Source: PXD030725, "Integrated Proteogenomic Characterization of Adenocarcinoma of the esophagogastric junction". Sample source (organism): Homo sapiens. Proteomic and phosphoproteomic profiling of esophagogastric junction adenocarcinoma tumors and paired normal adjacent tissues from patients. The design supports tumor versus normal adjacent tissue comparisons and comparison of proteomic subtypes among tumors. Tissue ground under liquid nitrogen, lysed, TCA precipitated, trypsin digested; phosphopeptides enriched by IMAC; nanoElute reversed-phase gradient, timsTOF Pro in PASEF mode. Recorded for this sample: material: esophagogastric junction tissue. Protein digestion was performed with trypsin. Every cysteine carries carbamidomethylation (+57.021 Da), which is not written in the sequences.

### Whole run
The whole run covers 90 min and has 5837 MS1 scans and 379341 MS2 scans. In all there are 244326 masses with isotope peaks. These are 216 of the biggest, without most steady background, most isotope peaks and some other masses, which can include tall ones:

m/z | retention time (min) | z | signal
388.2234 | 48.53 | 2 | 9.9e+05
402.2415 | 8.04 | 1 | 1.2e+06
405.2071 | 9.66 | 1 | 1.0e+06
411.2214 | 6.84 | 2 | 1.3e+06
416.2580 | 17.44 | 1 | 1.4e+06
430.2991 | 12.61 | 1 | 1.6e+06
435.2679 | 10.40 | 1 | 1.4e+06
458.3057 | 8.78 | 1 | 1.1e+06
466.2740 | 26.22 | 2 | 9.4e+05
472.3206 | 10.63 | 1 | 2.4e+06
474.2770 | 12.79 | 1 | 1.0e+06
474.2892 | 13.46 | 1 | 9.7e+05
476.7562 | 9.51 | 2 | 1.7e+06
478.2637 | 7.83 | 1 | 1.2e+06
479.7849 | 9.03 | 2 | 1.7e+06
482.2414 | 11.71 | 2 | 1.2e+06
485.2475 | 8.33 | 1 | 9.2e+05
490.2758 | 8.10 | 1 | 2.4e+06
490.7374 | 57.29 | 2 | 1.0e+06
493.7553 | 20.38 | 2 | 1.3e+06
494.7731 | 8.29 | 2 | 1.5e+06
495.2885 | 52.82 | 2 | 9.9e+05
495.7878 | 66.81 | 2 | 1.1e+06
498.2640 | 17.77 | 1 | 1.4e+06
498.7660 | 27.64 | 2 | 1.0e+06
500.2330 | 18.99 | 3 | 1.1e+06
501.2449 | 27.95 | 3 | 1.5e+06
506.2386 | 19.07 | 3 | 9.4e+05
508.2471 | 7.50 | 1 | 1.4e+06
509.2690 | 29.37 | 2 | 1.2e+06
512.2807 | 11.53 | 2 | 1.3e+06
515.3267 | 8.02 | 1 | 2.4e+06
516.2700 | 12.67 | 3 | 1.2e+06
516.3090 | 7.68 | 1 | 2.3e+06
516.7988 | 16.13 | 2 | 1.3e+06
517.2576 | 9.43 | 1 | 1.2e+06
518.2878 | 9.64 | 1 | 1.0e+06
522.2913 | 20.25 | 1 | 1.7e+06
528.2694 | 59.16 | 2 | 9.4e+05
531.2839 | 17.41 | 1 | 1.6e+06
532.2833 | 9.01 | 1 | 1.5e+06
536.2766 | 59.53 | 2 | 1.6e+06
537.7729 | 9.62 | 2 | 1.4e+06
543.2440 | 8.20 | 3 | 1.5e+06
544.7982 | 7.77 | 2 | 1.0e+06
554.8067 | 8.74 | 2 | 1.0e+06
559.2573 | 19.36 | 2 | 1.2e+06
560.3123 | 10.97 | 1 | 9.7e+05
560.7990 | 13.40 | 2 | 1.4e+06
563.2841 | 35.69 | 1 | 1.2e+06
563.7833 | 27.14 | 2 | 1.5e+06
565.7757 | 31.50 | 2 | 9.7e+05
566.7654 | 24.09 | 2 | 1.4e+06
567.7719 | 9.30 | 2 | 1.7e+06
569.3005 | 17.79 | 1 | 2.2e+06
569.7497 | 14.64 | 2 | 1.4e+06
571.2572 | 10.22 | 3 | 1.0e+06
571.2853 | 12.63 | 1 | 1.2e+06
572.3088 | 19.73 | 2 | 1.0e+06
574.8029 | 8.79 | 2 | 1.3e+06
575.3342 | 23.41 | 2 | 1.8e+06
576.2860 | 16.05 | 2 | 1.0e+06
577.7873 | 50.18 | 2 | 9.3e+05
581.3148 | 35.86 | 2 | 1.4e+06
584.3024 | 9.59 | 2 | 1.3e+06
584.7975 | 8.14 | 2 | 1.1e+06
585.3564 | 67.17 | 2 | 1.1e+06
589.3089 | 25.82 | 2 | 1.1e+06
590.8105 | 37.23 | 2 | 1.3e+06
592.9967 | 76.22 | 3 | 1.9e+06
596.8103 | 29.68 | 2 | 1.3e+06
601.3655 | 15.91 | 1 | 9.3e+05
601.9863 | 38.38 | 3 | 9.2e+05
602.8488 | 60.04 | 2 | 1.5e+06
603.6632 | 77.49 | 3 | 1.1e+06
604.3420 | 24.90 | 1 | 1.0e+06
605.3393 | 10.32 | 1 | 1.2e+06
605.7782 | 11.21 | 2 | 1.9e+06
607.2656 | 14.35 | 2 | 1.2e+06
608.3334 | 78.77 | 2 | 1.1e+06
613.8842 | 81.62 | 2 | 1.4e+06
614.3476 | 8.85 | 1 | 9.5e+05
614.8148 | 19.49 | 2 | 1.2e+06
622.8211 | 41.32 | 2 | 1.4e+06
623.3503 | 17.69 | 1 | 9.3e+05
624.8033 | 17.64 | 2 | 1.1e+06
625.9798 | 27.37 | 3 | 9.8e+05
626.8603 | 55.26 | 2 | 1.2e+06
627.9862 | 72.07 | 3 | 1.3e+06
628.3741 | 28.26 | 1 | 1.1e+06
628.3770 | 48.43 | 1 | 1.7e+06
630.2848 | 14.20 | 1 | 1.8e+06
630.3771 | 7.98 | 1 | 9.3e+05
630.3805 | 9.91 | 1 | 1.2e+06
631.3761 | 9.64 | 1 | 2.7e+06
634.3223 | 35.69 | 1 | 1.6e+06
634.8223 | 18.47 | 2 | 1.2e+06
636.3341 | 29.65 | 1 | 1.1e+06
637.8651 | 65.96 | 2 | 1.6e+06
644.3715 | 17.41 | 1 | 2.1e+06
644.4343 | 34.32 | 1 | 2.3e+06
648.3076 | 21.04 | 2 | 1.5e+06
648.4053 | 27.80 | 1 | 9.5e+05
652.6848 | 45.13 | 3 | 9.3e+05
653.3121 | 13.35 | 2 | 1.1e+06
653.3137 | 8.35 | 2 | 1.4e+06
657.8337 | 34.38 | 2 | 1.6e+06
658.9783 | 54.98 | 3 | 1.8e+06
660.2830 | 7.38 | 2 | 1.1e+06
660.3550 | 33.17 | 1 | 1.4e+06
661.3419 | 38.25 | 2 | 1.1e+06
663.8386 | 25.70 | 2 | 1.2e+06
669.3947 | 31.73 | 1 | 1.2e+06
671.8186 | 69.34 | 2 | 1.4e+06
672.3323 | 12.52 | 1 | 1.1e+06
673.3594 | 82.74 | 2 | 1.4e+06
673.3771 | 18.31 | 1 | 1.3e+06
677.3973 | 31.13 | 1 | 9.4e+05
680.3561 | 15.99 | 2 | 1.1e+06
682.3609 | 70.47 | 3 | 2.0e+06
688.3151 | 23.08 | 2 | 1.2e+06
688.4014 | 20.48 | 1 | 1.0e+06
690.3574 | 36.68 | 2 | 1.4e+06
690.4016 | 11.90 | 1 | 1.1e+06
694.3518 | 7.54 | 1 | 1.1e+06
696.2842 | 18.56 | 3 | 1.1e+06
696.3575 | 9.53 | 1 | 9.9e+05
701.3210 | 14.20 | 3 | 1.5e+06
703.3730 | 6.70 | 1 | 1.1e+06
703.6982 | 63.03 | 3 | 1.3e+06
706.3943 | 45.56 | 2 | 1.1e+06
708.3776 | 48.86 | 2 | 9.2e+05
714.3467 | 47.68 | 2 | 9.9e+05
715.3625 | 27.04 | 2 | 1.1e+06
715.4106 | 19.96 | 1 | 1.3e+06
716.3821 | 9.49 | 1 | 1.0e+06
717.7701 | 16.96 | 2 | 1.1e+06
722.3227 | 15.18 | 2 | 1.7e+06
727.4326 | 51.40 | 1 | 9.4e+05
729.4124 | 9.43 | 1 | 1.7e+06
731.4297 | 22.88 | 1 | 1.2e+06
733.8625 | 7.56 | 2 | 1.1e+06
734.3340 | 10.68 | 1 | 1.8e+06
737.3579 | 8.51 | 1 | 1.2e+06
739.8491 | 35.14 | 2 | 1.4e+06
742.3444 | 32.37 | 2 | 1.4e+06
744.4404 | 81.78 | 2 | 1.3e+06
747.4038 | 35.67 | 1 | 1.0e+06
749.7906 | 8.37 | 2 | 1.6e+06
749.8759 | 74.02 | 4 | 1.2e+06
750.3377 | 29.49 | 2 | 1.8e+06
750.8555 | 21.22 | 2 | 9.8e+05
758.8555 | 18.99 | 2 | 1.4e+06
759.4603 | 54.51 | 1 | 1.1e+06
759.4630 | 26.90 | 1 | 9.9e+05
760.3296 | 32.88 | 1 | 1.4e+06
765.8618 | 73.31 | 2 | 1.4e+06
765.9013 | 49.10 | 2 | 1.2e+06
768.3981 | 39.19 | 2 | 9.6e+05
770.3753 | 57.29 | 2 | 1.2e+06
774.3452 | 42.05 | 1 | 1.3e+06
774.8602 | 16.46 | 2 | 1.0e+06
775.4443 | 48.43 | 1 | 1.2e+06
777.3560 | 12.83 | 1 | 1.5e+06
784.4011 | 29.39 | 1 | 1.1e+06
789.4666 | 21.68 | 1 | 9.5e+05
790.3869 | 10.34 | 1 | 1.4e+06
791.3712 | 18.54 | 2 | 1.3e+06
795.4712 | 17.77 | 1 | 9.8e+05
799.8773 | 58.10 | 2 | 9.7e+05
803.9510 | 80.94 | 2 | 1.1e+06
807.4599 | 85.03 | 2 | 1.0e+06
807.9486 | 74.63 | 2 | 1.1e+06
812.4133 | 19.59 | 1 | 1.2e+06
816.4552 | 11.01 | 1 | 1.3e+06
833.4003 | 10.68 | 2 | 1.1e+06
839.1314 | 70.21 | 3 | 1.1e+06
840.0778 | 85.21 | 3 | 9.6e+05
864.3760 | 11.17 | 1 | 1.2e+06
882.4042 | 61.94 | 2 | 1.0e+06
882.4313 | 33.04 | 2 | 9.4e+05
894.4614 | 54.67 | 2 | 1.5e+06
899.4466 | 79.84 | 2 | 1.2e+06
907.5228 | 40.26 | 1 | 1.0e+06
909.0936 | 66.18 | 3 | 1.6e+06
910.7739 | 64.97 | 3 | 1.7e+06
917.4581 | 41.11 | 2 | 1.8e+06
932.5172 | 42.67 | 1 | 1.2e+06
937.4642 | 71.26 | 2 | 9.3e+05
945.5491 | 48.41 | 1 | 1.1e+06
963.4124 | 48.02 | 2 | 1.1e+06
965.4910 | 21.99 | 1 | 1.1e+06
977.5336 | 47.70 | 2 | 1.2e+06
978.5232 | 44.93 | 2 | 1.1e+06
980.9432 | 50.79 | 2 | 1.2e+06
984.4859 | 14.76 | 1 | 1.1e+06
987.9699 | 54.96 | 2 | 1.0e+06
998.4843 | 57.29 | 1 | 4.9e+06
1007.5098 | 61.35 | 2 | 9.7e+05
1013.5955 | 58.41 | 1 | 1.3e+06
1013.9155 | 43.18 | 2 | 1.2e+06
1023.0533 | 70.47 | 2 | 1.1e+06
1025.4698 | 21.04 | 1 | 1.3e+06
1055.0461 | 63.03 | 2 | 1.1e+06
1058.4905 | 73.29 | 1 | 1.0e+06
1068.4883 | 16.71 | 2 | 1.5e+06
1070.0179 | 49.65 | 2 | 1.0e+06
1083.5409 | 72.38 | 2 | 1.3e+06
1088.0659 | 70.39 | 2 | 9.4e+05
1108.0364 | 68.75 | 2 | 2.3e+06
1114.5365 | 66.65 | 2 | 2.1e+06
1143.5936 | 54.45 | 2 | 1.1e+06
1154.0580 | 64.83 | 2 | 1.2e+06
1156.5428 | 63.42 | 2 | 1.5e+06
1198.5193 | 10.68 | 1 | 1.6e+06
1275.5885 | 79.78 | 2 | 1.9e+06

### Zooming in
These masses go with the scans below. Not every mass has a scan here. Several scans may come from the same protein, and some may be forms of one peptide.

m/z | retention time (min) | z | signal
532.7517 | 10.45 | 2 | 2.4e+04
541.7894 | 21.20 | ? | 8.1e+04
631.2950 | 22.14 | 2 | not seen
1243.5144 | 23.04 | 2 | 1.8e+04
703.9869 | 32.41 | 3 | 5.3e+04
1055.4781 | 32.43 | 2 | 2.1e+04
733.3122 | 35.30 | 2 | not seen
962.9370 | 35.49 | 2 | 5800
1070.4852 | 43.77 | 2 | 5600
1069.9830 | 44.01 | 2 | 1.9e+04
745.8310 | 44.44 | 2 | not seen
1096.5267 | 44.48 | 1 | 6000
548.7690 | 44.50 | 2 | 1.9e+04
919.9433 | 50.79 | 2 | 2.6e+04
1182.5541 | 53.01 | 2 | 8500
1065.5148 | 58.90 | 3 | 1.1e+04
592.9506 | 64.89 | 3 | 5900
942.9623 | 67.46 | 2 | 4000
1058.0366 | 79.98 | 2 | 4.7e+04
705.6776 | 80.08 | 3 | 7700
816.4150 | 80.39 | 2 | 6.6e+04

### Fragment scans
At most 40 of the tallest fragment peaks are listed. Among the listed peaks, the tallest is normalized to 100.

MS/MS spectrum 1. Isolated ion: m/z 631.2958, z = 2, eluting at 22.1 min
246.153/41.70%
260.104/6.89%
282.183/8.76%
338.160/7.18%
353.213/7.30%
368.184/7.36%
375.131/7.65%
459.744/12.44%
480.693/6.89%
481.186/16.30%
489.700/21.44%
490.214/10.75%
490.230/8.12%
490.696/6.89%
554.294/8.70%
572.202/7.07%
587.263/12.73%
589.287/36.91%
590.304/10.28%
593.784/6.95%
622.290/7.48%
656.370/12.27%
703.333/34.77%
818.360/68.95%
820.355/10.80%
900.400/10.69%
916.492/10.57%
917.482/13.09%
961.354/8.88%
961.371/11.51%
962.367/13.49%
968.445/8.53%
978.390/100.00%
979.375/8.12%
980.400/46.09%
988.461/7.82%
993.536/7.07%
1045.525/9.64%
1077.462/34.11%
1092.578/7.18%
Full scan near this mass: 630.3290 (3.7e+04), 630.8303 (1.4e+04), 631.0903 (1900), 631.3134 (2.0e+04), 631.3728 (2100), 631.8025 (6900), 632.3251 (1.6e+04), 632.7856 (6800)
Assignment: ALVCDNVEDAR (99%)
Source protein: Structural maintenance of chromosomes protein 1A (SMC1A, Q14683)
What each peak is:
| m/z | ion |
|---|---|
| 246.153 | y(2) |
| 490.230 | y(4) |
| 589.287 | y(5) |
| 703.333 | y(6) |
| 818.360 | y(7) |
| 978.390 | y(8) |
| 489.700 | y(8)^2+ |
| 1077.462 | y(9) |
| 961.371 | y(8)-NH3 |
| 480.693 | y(8)-H2O^2+ |
| 481.186 | y(8)-NH3^2+ |
| 587.263 | y(10)-NH3^2+ |
| 622.290 | precursor-H2O^2+ |
| 260.104 | int VC |
| 375.131 | int VCD |
| 962.367 | y(8)-NH3 M+1 |

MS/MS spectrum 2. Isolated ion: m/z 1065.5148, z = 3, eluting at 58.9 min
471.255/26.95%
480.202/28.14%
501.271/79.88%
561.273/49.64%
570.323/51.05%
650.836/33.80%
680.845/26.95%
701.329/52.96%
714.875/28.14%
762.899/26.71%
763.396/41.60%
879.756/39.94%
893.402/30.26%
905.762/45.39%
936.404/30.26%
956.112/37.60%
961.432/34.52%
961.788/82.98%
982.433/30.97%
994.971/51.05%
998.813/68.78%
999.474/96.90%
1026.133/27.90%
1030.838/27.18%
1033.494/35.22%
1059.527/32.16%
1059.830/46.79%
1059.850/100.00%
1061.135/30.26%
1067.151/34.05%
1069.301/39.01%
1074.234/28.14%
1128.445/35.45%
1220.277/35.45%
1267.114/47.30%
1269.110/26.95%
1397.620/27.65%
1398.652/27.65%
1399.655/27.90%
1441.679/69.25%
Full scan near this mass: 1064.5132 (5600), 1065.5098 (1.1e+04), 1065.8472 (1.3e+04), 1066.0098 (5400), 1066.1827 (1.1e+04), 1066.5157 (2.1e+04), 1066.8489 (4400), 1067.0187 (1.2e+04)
Assignment: VTISCTGSSSNIGAGYDVHWYQQLPGTAPK (60%)
Source protein: Immunoglobulin lambda variable 1-40 (IGLV1-40, P01703), if the peptide is right
What each peak is:
| m/z | ion |
|---|---|
| 570.323 | y(6) |
| 762.899 | y(13)^2+ |
| 1267.114 | y(24)^2+ |
| 561.273 | b(5) |
| 893.402 | b(9) |
| 701.329 | b(7)-H2O |
| 1059.830 | precursor-NH3^3+ |
| 763.396 | y(13)^2+ M+1 |

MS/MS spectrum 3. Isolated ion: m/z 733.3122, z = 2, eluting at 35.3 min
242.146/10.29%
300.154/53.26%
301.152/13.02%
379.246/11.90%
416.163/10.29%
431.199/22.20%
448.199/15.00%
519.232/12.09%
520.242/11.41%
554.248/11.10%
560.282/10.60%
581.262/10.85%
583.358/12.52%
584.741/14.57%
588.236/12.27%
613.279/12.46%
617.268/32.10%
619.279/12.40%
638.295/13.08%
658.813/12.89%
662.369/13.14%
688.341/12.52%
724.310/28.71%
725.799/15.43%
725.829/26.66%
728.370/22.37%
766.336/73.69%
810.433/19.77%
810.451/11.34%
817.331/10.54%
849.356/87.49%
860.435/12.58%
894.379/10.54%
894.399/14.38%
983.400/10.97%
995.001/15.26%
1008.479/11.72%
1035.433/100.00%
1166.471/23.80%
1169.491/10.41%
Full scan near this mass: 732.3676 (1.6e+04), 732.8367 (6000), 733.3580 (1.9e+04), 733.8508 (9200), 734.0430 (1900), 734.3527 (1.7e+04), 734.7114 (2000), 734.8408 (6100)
Assignment: LGEMWN[Deamidated]NTAADDK (45%) or LGEMWNN[Deamidated]TAADDK (30%)
Source protein: High mobility group protein B1 (HMGB1, P09429) (or a close relative), if the peptide is right
What each peak is (top candidate):
| m/z | ion |
|---|---|
| 448.199 | y(4) |
| 519.232 | y(5) |
| 849.356 | y(8) |
| 1035.433 | y(9) |
| 1166.471 | y(10) |
| 300.154 | b(3) |
| 431.199 | b(4) |
| 617.268 | b(5) |
| 724.310 | precursor-H2O^2+ |

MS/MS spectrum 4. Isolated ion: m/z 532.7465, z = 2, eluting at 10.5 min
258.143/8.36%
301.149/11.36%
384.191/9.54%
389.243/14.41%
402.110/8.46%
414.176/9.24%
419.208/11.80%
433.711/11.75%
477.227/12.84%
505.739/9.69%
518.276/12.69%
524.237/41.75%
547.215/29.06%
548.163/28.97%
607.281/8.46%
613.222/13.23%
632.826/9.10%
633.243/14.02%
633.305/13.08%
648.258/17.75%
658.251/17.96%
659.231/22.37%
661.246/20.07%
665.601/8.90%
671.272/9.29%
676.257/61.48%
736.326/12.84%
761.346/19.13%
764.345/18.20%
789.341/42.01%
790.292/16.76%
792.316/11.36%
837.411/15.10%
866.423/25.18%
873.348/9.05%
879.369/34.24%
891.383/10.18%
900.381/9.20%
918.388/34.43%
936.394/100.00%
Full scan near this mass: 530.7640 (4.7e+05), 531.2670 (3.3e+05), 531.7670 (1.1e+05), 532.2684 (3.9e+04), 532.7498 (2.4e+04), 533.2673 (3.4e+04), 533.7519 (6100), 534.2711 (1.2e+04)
Assignment: KGDMDELEK (99%)
Source protein: Structural maintenance of chromosomes protein 1A (SMC1A, Q14683)
What each peak is:
| m/z | ion |
|---|---|
| 518.276 | y(4) |
| 633.305 | y(5) |
| 764.345 | y(6) |
| 879.369 | y(7) |
| 936.394 | y(8) |
| 301.149 | b(3) |
| 547.215 | b(5) |
| 676.257 | b(6) |
| 789.341 | b(7) |
| 918.388 | b(8) |
| 258.143 | y(2)-H2O |
| 414.176 | b(4)-H2O |
| 658.251 | b(6)-H2O |
| 659.231 | b(6)-NH3 |
| 648.258 | a(6) |
| 761.346 | a(7) |
| 524.237 | precursor-NH3^2+ |

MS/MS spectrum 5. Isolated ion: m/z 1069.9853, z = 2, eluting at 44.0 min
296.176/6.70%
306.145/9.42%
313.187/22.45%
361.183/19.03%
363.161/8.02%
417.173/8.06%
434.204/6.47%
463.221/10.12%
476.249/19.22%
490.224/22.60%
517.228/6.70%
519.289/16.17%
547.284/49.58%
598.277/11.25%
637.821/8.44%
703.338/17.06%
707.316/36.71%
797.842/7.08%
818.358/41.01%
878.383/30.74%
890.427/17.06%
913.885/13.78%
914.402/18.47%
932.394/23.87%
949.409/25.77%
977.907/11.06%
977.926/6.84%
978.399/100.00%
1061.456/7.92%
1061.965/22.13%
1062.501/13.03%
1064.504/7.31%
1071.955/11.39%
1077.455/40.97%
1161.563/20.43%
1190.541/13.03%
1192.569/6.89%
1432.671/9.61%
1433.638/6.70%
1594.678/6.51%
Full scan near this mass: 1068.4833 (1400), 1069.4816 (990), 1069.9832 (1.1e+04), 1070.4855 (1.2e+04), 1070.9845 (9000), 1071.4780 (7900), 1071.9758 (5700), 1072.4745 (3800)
Against scan 1, the neutral mass is about 877.38 Da heavier. The peaks in common include scan 1's y(4), y(6), y(7), y(8) and y(9).
Assignment: ALQYACGNALVCDNVEDAR (99%)
Source protein: Structural maintenance of chromosomes protein 1A (SMC1A, Q14683)
What each peak is:
| m/z | ion |
|---|---|
| 361.183 | y(3) |
| 490.224 | y(4) |
| 703.338 | y(6) |
| 818.358 | y(7) |
| 978.399 | y(8) |
| 1077.455 | y(9) |
| 1190.541 | y(10) |
| 1432.671 | y(13) |
| 913.885 | y(16)^2+ |
| 977.926 | y(17)^2+ |
| 313.187 | b(3) |
| 476.249 | b(4) |
| 547.284 | b(5) |
| 707.316 | b(6) |
| 878.383 | b(8) |
| 949.409 | b(9) |
| 1062.501 | b(10) |
| 1161.563 | b(11) |
| 932.394 | b(9)-NH3 |
| 519.289 | a(5) |
| 1061.456 | precursor-NH3^2+ |

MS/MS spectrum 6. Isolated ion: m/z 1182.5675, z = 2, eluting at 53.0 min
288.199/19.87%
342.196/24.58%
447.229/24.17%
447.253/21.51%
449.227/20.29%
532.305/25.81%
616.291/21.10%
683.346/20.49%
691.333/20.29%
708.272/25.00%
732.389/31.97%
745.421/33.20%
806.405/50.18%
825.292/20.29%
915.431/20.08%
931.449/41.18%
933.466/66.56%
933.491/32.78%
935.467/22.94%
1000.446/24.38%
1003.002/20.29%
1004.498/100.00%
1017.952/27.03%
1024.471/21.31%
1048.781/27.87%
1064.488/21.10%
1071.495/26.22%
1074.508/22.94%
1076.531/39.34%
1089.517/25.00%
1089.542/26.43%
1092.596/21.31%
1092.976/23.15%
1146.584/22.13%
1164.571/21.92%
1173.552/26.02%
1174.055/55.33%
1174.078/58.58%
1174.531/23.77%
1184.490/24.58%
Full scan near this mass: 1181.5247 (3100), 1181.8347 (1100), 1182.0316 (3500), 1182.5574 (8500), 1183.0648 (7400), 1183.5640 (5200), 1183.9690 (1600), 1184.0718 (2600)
Assignment: AFVEINEQGTEAAAGSGSEIDIR (90%)
Source protein: Serpin B10 (SERPINB10, P48595)
What each peak is:
| m/z | ion |
|---|---|
| 288.199 | y(2) |
| 732.389 | y(6) |
| 933.466 | y(9) |
| 1004.498 | y(10) |
| 1146.584 | y(12) |
| 447.229 | b(4) |
| 931.449 | b(8) |
| 1089.517 | b(10) |
| 1071.495 | b(10)-H2O |
| 1173.552 | precursor-H2O^2+ |
| 1174.055 | precursor-NH3^2+ |

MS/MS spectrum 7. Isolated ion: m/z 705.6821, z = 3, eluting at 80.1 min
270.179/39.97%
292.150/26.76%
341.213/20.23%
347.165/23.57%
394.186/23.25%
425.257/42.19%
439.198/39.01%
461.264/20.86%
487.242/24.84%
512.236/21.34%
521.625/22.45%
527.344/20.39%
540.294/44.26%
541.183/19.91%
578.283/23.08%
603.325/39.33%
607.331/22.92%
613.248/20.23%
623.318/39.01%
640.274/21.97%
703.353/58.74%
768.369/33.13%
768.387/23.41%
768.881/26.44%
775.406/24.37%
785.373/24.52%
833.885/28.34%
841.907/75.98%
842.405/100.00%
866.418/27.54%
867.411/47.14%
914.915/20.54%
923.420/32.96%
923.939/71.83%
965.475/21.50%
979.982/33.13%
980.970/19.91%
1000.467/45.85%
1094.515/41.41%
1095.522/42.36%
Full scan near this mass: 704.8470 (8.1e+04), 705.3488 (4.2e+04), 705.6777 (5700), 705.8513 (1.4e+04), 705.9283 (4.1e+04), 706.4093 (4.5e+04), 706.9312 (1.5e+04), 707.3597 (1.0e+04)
Assignment: GVIYFQAIEEVYYDHLR (99%)
Source protein: Pleckstrin homology-like domain family B member 1 (PHLDB1, Q86UU1) (or a close relative)
What each peak is:
| m/z | ion |
|---|---|
| 425.257 | y(3) |
| 540.294 | y(4) |
| 703.353 | y(5) |
| 866.418 | y(6) |
| 965.475 | y(7) |
| 1094.515 | y(8) |
| 768.387 | y(12)^2+ |
| 841.907 | y(13)^2+ |
| 979.982 | y(15)^2+ |
| 270.179 | b(3) |
| 914.915 | y(14)-NH3^2+ |
| 439.198 | int YFQ |
| 842.405 | y(13)^2+ M+1 |
| 1095.522 | y(8) M+1 |

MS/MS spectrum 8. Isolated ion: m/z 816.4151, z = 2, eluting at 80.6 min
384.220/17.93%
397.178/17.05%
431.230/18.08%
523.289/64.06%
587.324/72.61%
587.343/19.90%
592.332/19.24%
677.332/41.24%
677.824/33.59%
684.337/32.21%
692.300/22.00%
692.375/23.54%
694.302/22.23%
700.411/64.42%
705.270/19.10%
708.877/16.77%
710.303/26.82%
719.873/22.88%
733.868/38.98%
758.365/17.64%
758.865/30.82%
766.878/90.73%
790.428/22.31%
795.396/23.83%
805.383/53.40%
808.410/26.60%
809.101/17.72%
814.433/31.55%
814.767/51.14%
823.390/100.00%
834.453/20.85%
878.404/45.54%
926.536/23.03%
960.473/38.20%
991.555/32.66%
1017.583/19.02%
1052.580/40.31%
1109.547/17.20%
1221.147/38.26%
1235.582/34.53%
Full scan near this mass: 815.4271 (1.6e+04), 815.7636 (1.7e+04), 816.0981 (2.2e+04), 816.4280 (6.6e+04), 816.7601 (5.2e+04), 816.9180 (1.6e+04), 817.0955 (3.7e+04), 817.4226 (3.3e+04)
Assignment: VPSIEFNANHPFLF (80%)
Source protein: Serpin B10 (SERPINB10, P48595), if the peptide is right
What each peak is:
| m/z | ion |
|---|---|
| 523.289 | y(4) |
| 1235.582 | y(10) |
| 766.878 | y(13)^2+ |
| 677.332 | b(12)^2+ |
| 733.868 | b(13)^2+ |
| 758.365 | y(13)-NH3^2+ |
| 758.865 | y(13)-NH3^2+ M+1 |

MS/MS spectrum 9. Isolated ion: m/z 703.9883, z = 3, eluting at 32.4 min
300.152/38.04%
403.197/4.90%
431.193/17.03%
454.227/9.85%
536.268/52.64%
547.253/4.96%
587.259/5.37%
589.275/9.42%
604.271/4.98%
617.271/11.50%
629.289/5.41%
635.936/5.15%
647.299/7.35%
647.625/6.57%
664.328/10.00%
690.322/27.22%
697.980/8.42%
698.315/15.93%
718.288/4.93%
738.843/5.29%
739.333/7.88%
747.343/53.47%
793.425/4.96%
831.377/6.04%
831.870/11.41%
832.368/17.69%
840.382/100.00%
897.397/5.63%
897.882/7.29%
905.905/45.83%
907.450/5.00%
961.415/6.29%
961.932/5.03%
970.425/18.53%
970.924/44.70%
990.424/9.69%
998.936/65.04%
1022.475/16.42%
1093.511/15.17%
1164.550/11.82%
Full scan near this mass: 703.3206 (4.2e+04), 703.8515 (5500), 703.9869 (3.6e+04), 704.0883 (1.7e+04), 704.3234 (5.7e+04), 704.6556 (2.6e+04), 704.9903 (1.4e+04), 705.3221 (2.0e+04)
Assignment: LGEMWNNTAADDKQPYEK (99%)
Source protein: High mobility group protein B1 (HMGB1, P09429)
What each peak is:
| m/z | ion |
|---|---|
| 536.268 | y(4) |
| 664.328 | y(5) |
| 907.450 | y(7) |
| 454.227 | y(7)^2+ |
| 1022.475 | y(8) |
| 1093.511 | y(9) |
| 547.253 | y(9)^2+ |
| 1164.550 | y(10) |
| 690.322 | y(12)^2+ |
| 747.343 | y(13)^2+ |
| 840.382 | y(14)^2+ |
| 905.905 | y(15)^2+ |
| 604.271 | y(15)^3+ |
| 970.425 | y(16)^2+ |
| 998.936 | y(17)^2+ |
| 300.152 | b(3) |
| 431.193 | b(4) |
| 617.271 | b(5) |
| 647.299 | y(5)-NH3 |
| 831.377 | y(14)-H2O^2+ |
| 831.870 | y(14)-NH3^2+ |
| 897.397 | y(15)-NH3^2+ |
| 961.415 | y(16)-H2O^2+ |
| 990.424 | y(17)-NH3^2+ |
| 403.197 | a(4) |
| 589.275 | a(5) |
| 697.980 | precursor-H2O^3+ |
| 698.315 | precursor-NH3^3+ |
| 832.368 | y(14)-NH3^2+ M+1 |

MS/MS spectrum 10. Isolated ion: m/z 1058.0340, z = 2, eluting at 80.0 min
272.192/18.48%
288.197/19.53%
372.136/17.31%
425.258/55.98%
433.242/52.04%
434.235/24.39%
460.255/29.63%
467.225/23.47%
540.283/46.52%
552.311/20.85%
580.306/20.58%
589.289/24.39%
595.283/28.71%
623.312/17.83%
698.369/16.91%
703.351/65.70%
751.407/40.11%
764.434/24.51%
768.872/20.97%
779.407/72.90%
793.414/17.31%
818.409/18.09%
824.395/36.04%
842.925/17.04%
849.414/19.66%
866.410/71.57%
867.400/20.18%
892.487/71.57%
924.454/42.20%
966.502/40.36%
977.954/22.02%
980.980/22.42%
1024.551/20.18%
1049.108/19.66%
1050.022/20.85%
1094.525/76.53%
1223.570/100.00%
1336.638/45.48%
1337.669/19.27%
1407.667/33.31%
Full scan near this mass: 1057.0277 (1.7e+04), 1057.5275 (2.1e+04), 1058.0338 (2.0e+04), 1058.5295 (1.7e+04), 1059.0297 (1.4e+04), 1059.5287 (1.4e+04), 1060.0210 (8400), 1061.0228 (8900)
The same neutral mass as scan 7, in a different charge state and at about the same time. Shared peaks include scan 7's y(3), y(4), y(5), y(6) and y(8).
Assignment: GVIYFQAIEEVYYDHLR (99%)
Source protein: Pleckstrin homology-like domain family B member 1 (PHLDB1, Q86UU1) (or a close relative)
What each peak is:
| m/z | ion |
|---|---|
| 288.197 | y(2) |
| 425.258 | y(3) |
| 540.283 | y(4) |
| 703.351 | y(5) |
| 866.410 | y(6) |
| 1094.525 | y(8) |
| 1223.570 | y(9) |
| 1336.638 | y(10) |
| 1407.667 | y(11) |
| 433.242 | b(4) |
| 580.306 | b(5) |
| 779.407 | b(7) |
| 892.487 | b(8) |
| 552.311 | a(5) |
| 751.407 | a(7) |
| 460.255 | int FQAI |

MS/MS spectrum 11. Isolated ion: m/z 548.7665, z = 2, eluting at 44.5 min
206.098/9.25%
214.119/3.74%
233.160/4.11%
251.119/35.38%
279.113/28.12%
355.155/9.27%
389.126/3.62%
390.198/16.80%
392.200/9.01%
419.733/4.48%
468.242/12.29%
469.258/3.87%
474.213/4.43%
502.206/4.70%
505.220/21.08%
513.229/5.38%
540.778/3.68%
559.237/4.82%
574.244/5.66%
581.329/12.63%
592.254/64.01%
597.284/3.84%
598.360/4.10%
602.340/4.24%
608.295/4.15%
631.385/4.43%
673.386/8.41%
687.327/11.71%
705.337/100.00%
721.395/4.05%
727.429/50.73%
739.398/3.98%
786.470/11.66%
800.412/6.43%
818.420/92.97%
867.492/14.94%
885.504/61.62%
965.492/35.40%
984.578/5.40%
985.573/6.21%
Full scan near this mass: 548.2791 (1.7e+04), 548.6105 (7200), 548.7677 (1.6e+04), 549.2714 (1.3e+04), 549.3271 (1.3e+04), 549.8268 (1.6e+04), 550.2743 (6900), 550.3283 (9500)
Assignment: MFILSDGEGK (99%)
Source protein: Replication protein A 14 kDa subunit (RPA3, P35244)
What each peak is:
| m/z | ion |
|---|---|
| 390.198 | y(4) |
| 505.220 | y(5) |
| 592.254 | y(6) |
| 705.337 | y(7) |
| 818.420 | y(8) |
| 965.492 | y(9) |
| 279.113 | b(2) |
| 392.200 | b(3) |
| 574.244 | y(6)-H2O |
| 687.327 | y(7)-H2O |
| 800.412 | y(8)-H2O |
| 251.119 | a(2) |
| 389.126 | int SDGE |

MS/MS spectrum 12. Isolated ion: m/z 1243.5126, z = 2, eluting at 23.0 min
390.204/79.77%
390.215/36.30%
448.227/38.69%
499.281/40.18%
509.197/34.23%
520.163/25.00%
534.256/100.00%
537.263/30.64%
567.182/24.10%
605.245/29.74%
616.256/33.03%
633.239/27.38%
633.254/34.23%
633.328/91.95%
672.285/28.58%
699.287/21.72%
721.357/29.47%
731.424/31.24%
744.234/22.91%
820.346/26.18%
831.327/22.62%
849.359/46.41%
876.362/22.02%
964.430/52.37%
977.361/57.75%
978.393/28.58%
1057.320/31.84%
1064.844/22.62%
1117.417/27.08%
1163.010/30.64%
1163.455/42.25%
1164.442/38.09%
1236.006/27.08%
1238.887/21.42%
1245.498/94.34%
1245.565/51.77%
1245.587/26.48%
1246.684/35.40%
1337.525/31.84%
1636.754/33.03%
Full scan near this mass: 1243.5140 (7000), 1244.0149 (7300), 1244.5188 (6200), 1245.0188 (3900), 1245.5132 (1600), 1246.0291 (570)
Assignment: GTMDDISQEEGSSQGEDSVSGSQR (90%)
Source protein: Structural maintenance of chromosomes protein 1A (SMC1A, Q14683)
What each peak is:
| m/z | ion |
|---|---|
| 390.204 | y(3) |
| 534.256 | y(5) |
| 633.328 | y(6) |
| 964.430 | y(9) |
| 520.163 | b(5) |
| 633.254 | b(6) |
| 1163.455 | b(11) |
| 1337.525 | b(13) |
| 831.327 | b(8)-NH3 |

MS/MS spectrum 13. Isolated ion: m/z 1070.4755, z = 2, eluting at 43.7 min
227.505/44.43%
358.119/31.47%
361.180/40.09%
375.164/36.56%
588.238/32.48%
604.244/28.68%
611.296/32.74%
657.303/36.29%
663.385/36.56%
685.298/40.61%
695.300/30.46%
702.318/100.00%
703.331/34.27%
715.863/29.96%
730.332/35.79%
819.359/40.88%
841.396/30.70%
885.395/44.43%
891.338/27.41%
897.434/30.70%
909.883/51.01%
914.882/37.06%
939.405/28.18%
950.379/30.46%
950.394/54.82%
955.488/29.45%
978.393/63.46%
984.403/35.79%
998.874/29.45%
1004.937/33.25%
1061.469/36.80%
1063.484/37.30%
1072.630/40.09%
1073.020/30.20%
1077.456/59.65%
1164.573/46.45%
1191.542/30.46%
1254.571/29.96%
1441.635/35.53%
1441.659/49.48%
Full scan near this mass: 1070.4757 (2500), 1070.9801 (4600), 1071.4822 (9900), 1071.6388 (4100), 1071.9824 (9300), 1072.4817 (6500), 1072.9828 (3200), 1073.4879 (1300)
Assignment: ALQYACGN[Deamidated]ALVCDNVEDAR (40%) or ALQ[Deamidated]YACGNALVCDNVEDAR (20%)
Source protein: Structural maintenance of chromosomes protein 1A (SMC1A, Q14683), if the peptide is right
What each peak is (top candidate):
| m/z | ion |
|---|---|
| 361.180 | y(3) |
| 703.331 | y(6) |
| 978.393 | y(8) |
| 1077.456 | y(9) |
| 950.394 | b(9) |
| 1063.484 | b(10) |
| 1061.469 | precursor-H2O^2+ |

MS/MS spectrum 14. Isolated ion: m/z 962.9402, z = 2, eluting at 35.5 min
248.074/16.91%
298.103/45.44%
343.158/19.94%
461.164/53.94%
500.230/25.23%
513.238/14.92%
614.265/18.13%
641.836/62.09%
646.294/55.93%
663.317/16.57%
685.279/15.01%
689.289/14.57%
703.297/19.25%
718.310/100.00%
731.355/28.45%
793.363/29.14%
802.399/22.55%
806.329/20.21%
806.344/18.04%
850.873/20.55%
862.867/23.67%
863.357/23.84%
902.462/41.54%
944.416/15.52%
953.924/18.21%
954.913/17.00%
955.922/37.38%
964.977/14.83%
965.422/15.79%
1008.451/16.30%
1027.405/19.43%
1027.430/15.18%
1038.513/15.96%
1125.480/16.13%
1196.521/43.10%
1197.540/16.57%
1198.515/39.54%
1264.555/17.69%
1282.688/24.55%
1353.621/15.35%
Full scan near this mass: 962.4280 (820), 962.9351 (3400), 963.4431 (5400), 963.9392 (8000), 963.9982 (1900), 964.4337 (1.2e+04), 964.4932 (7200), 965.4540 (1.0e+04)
Assignment: VTISCTGSSSNIGAGYDVH (55%)
Source protein: Immunoglobulin lambda variable 1-40 (IGLV1-40, P01703), if the peptide is right
What each peak is:
| m/z | ion |
|---|---|
| 718.310 | y(7) |
| 806.344 | y(16)^2+ |
| 862.867 | y(17)^2+ |
| 953.924 | precursor-H2O^2+ |

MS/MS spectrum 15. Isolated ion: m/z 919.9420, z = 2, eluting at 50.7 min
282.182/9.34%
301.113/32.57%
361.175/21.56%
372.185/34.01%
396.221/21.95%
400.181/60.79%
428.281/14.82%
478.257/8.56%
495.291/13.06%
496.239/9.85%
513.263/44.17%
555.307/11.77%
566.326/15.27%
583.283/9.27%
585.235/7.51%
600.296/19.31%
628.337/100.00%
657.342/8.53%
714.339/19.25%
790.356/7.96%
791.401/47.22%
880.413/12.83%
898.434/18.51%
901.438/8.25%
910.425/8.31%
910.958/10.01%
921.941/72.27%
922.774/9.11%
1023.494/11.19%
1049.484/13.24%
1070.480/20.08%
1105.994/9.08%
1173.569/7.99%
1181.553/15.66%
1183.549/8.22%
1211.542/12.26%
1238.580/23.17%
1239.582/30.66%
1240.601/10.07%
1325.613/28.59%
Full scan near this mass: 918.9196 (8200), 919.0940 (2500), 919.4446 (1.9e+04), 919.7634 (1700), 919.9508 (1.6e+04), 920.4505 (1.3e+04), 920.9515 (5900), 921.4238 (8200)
Assignment: [Gln->pyro-Glu]-QDAVVAVTGDGVNDSPALK (60%)
Source protein: Potassium-transporting ATPase alpha chain 2 (ATP12A, P54707), if the peptide is right
What each peak is:
| m/z | ion |
|---|---|
| 428.281 | y(4) |
| 1173.569 | y(12) |
| 496.239 | b(5) |
| 910.958 | precursor-H2O^2+ |

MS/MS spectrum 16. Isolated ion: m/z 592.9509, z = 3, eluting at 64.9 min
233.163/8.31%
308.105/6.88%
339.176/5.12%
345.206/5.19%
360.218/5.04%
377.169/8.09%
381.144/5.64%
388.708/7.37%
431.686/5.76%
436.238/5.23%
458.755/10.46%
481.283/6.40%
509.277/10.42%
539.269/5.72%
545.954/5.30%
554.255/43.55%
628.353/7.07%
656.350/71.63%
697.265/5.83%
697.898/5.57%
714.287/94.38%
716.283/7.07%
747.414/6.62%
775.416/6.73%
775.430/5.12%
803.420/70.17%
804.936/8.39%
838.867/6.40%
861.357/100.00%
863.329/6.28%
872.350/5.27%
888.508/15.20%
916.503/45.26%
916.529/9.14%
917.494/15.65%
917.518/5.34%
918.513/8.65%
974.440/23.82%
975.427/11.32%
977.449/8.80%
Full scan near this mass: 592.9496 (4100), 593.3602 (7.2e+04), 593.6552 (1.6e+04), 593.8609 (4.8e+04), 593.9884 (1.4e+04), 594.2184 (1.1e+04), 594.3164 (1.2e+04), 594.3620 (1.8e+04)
Assignment: RPPSAFFLFCSEYR (90%)
Source protein: High mobility group protein B1 (HMGB1, P09429)
What each peak is:
| m/z | ion |
|---|---|
| 554.255 | y(4) |
| 714.287 | y(5) |
| 861.357 | y(6) |
| 974.440 | y(7) |
| 509.277 | b(5) |
| 656.350 | b(6) |
| 803.420 | b(7) |
| 916.503 | b(8) |
| 458.755 | b(8)^2+ |
| 697.265 | y(5)-NH3 |
| 628.353 | a(6) |
| 888.508 | a(8) |
| 308.105 | int FC |

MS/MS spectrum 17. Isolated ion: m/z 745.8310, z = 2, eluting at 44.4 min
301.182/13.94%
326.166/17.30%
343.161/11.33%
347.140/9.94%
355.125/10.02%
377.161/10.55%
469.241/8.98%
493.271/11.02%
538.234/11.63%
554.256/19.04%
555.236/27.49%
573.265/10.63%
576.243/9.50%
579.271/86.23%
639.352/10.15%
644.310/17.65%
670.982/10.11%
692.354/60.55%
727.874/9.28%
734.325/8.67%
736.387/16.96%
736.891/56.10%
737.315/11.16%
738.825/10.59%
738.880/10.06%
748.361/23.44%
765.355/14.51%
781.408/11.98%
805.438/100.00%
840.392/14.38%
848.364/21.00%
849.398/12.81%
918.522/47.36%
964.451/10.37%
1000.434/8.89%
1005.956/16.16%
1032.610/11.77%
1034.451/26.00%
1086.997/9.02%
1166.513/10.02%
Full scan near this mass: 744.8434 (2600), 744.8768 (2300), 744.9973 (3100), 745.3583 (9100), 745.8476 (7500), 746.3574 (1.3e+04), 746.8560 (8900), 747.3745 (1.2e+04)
Assignment: [Delta:H(2)C(2)]-LGEMWNNTAADDK (35%)
Source protein: High mobility group protein B1 (HMGB1, P09429) (or a close relative), if the peptide is right
What each peak is:
| m/z | ion |
|---|---|
| 377.161 | y(3) |
| 734.325 | y(7) |
| 848.364 | y(8) |
| 1034.451 | y(9) |
| 326.166 | b(3) |
| 737.315 | precursor-NH3^2+ |

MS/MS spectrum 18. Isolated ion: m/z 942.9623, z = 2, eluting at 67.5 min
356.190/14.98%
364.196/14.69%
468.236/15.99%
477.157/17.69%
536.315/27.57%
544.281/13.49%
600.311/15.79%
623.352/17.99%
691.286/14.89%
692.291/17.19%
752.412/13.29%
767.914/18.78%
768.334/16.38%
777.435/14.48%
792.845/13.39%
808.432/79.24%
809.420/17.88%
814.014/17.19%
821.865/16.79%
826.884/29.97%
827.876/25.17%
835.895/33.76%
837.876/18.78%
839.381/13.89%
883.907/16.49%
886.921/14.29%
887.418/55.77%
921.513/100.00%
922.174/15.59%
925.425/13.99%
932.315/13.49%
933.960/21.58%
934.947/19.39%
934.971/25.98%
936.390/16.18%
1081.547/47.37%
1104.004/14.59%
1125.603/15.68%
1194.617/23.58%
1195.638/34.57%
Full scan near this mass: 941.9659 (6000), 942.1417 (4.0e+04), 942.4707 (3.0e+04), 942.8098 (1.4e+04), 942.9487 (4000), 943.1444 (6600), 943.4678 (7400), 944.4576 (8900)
Assignment: LTQGCMLCLGQSTFLR (90%)
Source protein: Pleckstrin homology-like domain family B member 1 (PHLDB1, Q86UU1)
What each peak is:
| m/z | ion |
|---|---|
| 536.315 | y(4) |
| 623.352 | y(5) |
| 808.432 | y(7) |
| 921.513 | y(8) |
| 1081.547 | y(9) |
| 1194.617 | y(10) |
| 835.895 | y(14)^2+ |
| 691.286 | b(6) |
| 826.884 | y(14)-H2O^2+ |
| 933.960 | precursor-H2O^2+ |
| 477.157 | int QGCM |

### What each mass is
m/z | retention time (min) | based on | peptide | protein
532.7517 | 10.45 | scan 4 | KGDMDELEK | SMC1A
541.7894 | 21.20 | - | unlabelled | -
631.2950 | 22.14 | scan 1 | ALVCDNVEDAR | SMC1A
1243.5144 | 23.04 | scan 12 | GTMDDISQEEGSSQGEDSVSGSQR | SMC1A
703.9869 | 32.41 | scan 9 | LGEMWNNTAADDKQPYEK | HMGB1
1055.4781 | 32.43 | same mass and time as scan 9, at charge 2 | LGEMWNNTAADDKQPYEK | HMGB1
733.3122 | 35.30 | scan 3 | LGEMWN[Deamidated]NTAADDK (only a guess) | HMGB1 (or a close relative), if the peptide is right
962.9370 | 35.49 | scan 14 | VTISCTGSSSNIGAGYDVH (uncertain) | IGLV1-40, if the peptide is right
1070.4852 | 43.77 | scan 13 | ALQYACGN[Deamidated]ALVCDNVEDAR (only a guess) | SMC1A, if the peptide is right
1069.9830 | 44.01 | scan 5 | ALQYACGNALVCDNVEDAR | SMC1A
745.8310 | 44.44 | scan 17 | [Delta:H(2)C(2)]-LGEMWNNTAADDK (only a guess) | HMGB1 (or a close relative), if the peptide is right
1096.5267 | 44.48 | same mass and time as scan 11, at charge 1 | MFILSDGEGK | RPA3
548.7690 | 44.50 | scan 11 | MFILSDGEGK | RPA3
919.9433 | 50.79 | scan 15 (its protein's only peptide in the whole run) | [Gln->pyro-Glu]-QDAVVAVTGDGVNDSPALK (uncertain) | ATP12A, if the peptide is right (rests on one peptide)
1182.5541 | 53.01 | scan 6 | AFVEINEQGTEAAAGSGSEIDIR | SERPINB10
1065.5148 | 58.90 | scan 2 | VTISCTGSSSNIGAGYDVHWYQQLPGTAPK (uncertain) | IGLV1-40, if the peptide is right
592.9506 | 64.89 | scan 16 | RPPSAFFLFCSEYR | HMGB1
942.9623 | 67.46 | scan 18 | LTQGCMLCLGQSTFLR | PHLDB1
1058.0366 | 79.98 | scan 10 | GVIYFQAIEEVYYDHLR | PHLDB1 (or a close relative)
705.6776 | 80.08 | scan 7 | GVIYFQAIEEVYYDHLR | PHLDB1 (or a close relative)
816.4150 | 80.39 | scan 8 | VPSIEFNANHPFLF (uncertain) | SERPINB10, if the peptide is right

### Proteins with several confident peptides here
- Scans 1, 4, 5 and 12: 4 peptides of Structural maintenance of chromosomes protein 1A (SMC1A, Q14683). These scans cover residues 330-338, 608-626 and 945-968 of its 1233 residues. Scan 13 may belong here too.
- Scans 7, 10 and 18: 2 peptides of Pleckstrin homology-like domain family B member 1 (PHLDB1, Q86UU1). These scans cover residues 116-131 and 1300-1316 of its 1377 residues. 1 of the peptides could also come from a close relative.
- Scans 9 and 16: 2 peptides of High mobility group protein B1 (HMGB1, P09429). These scans cover residues 97-110 and 129-146 of its 215 residues. Scans 3 and 17 may belong here too.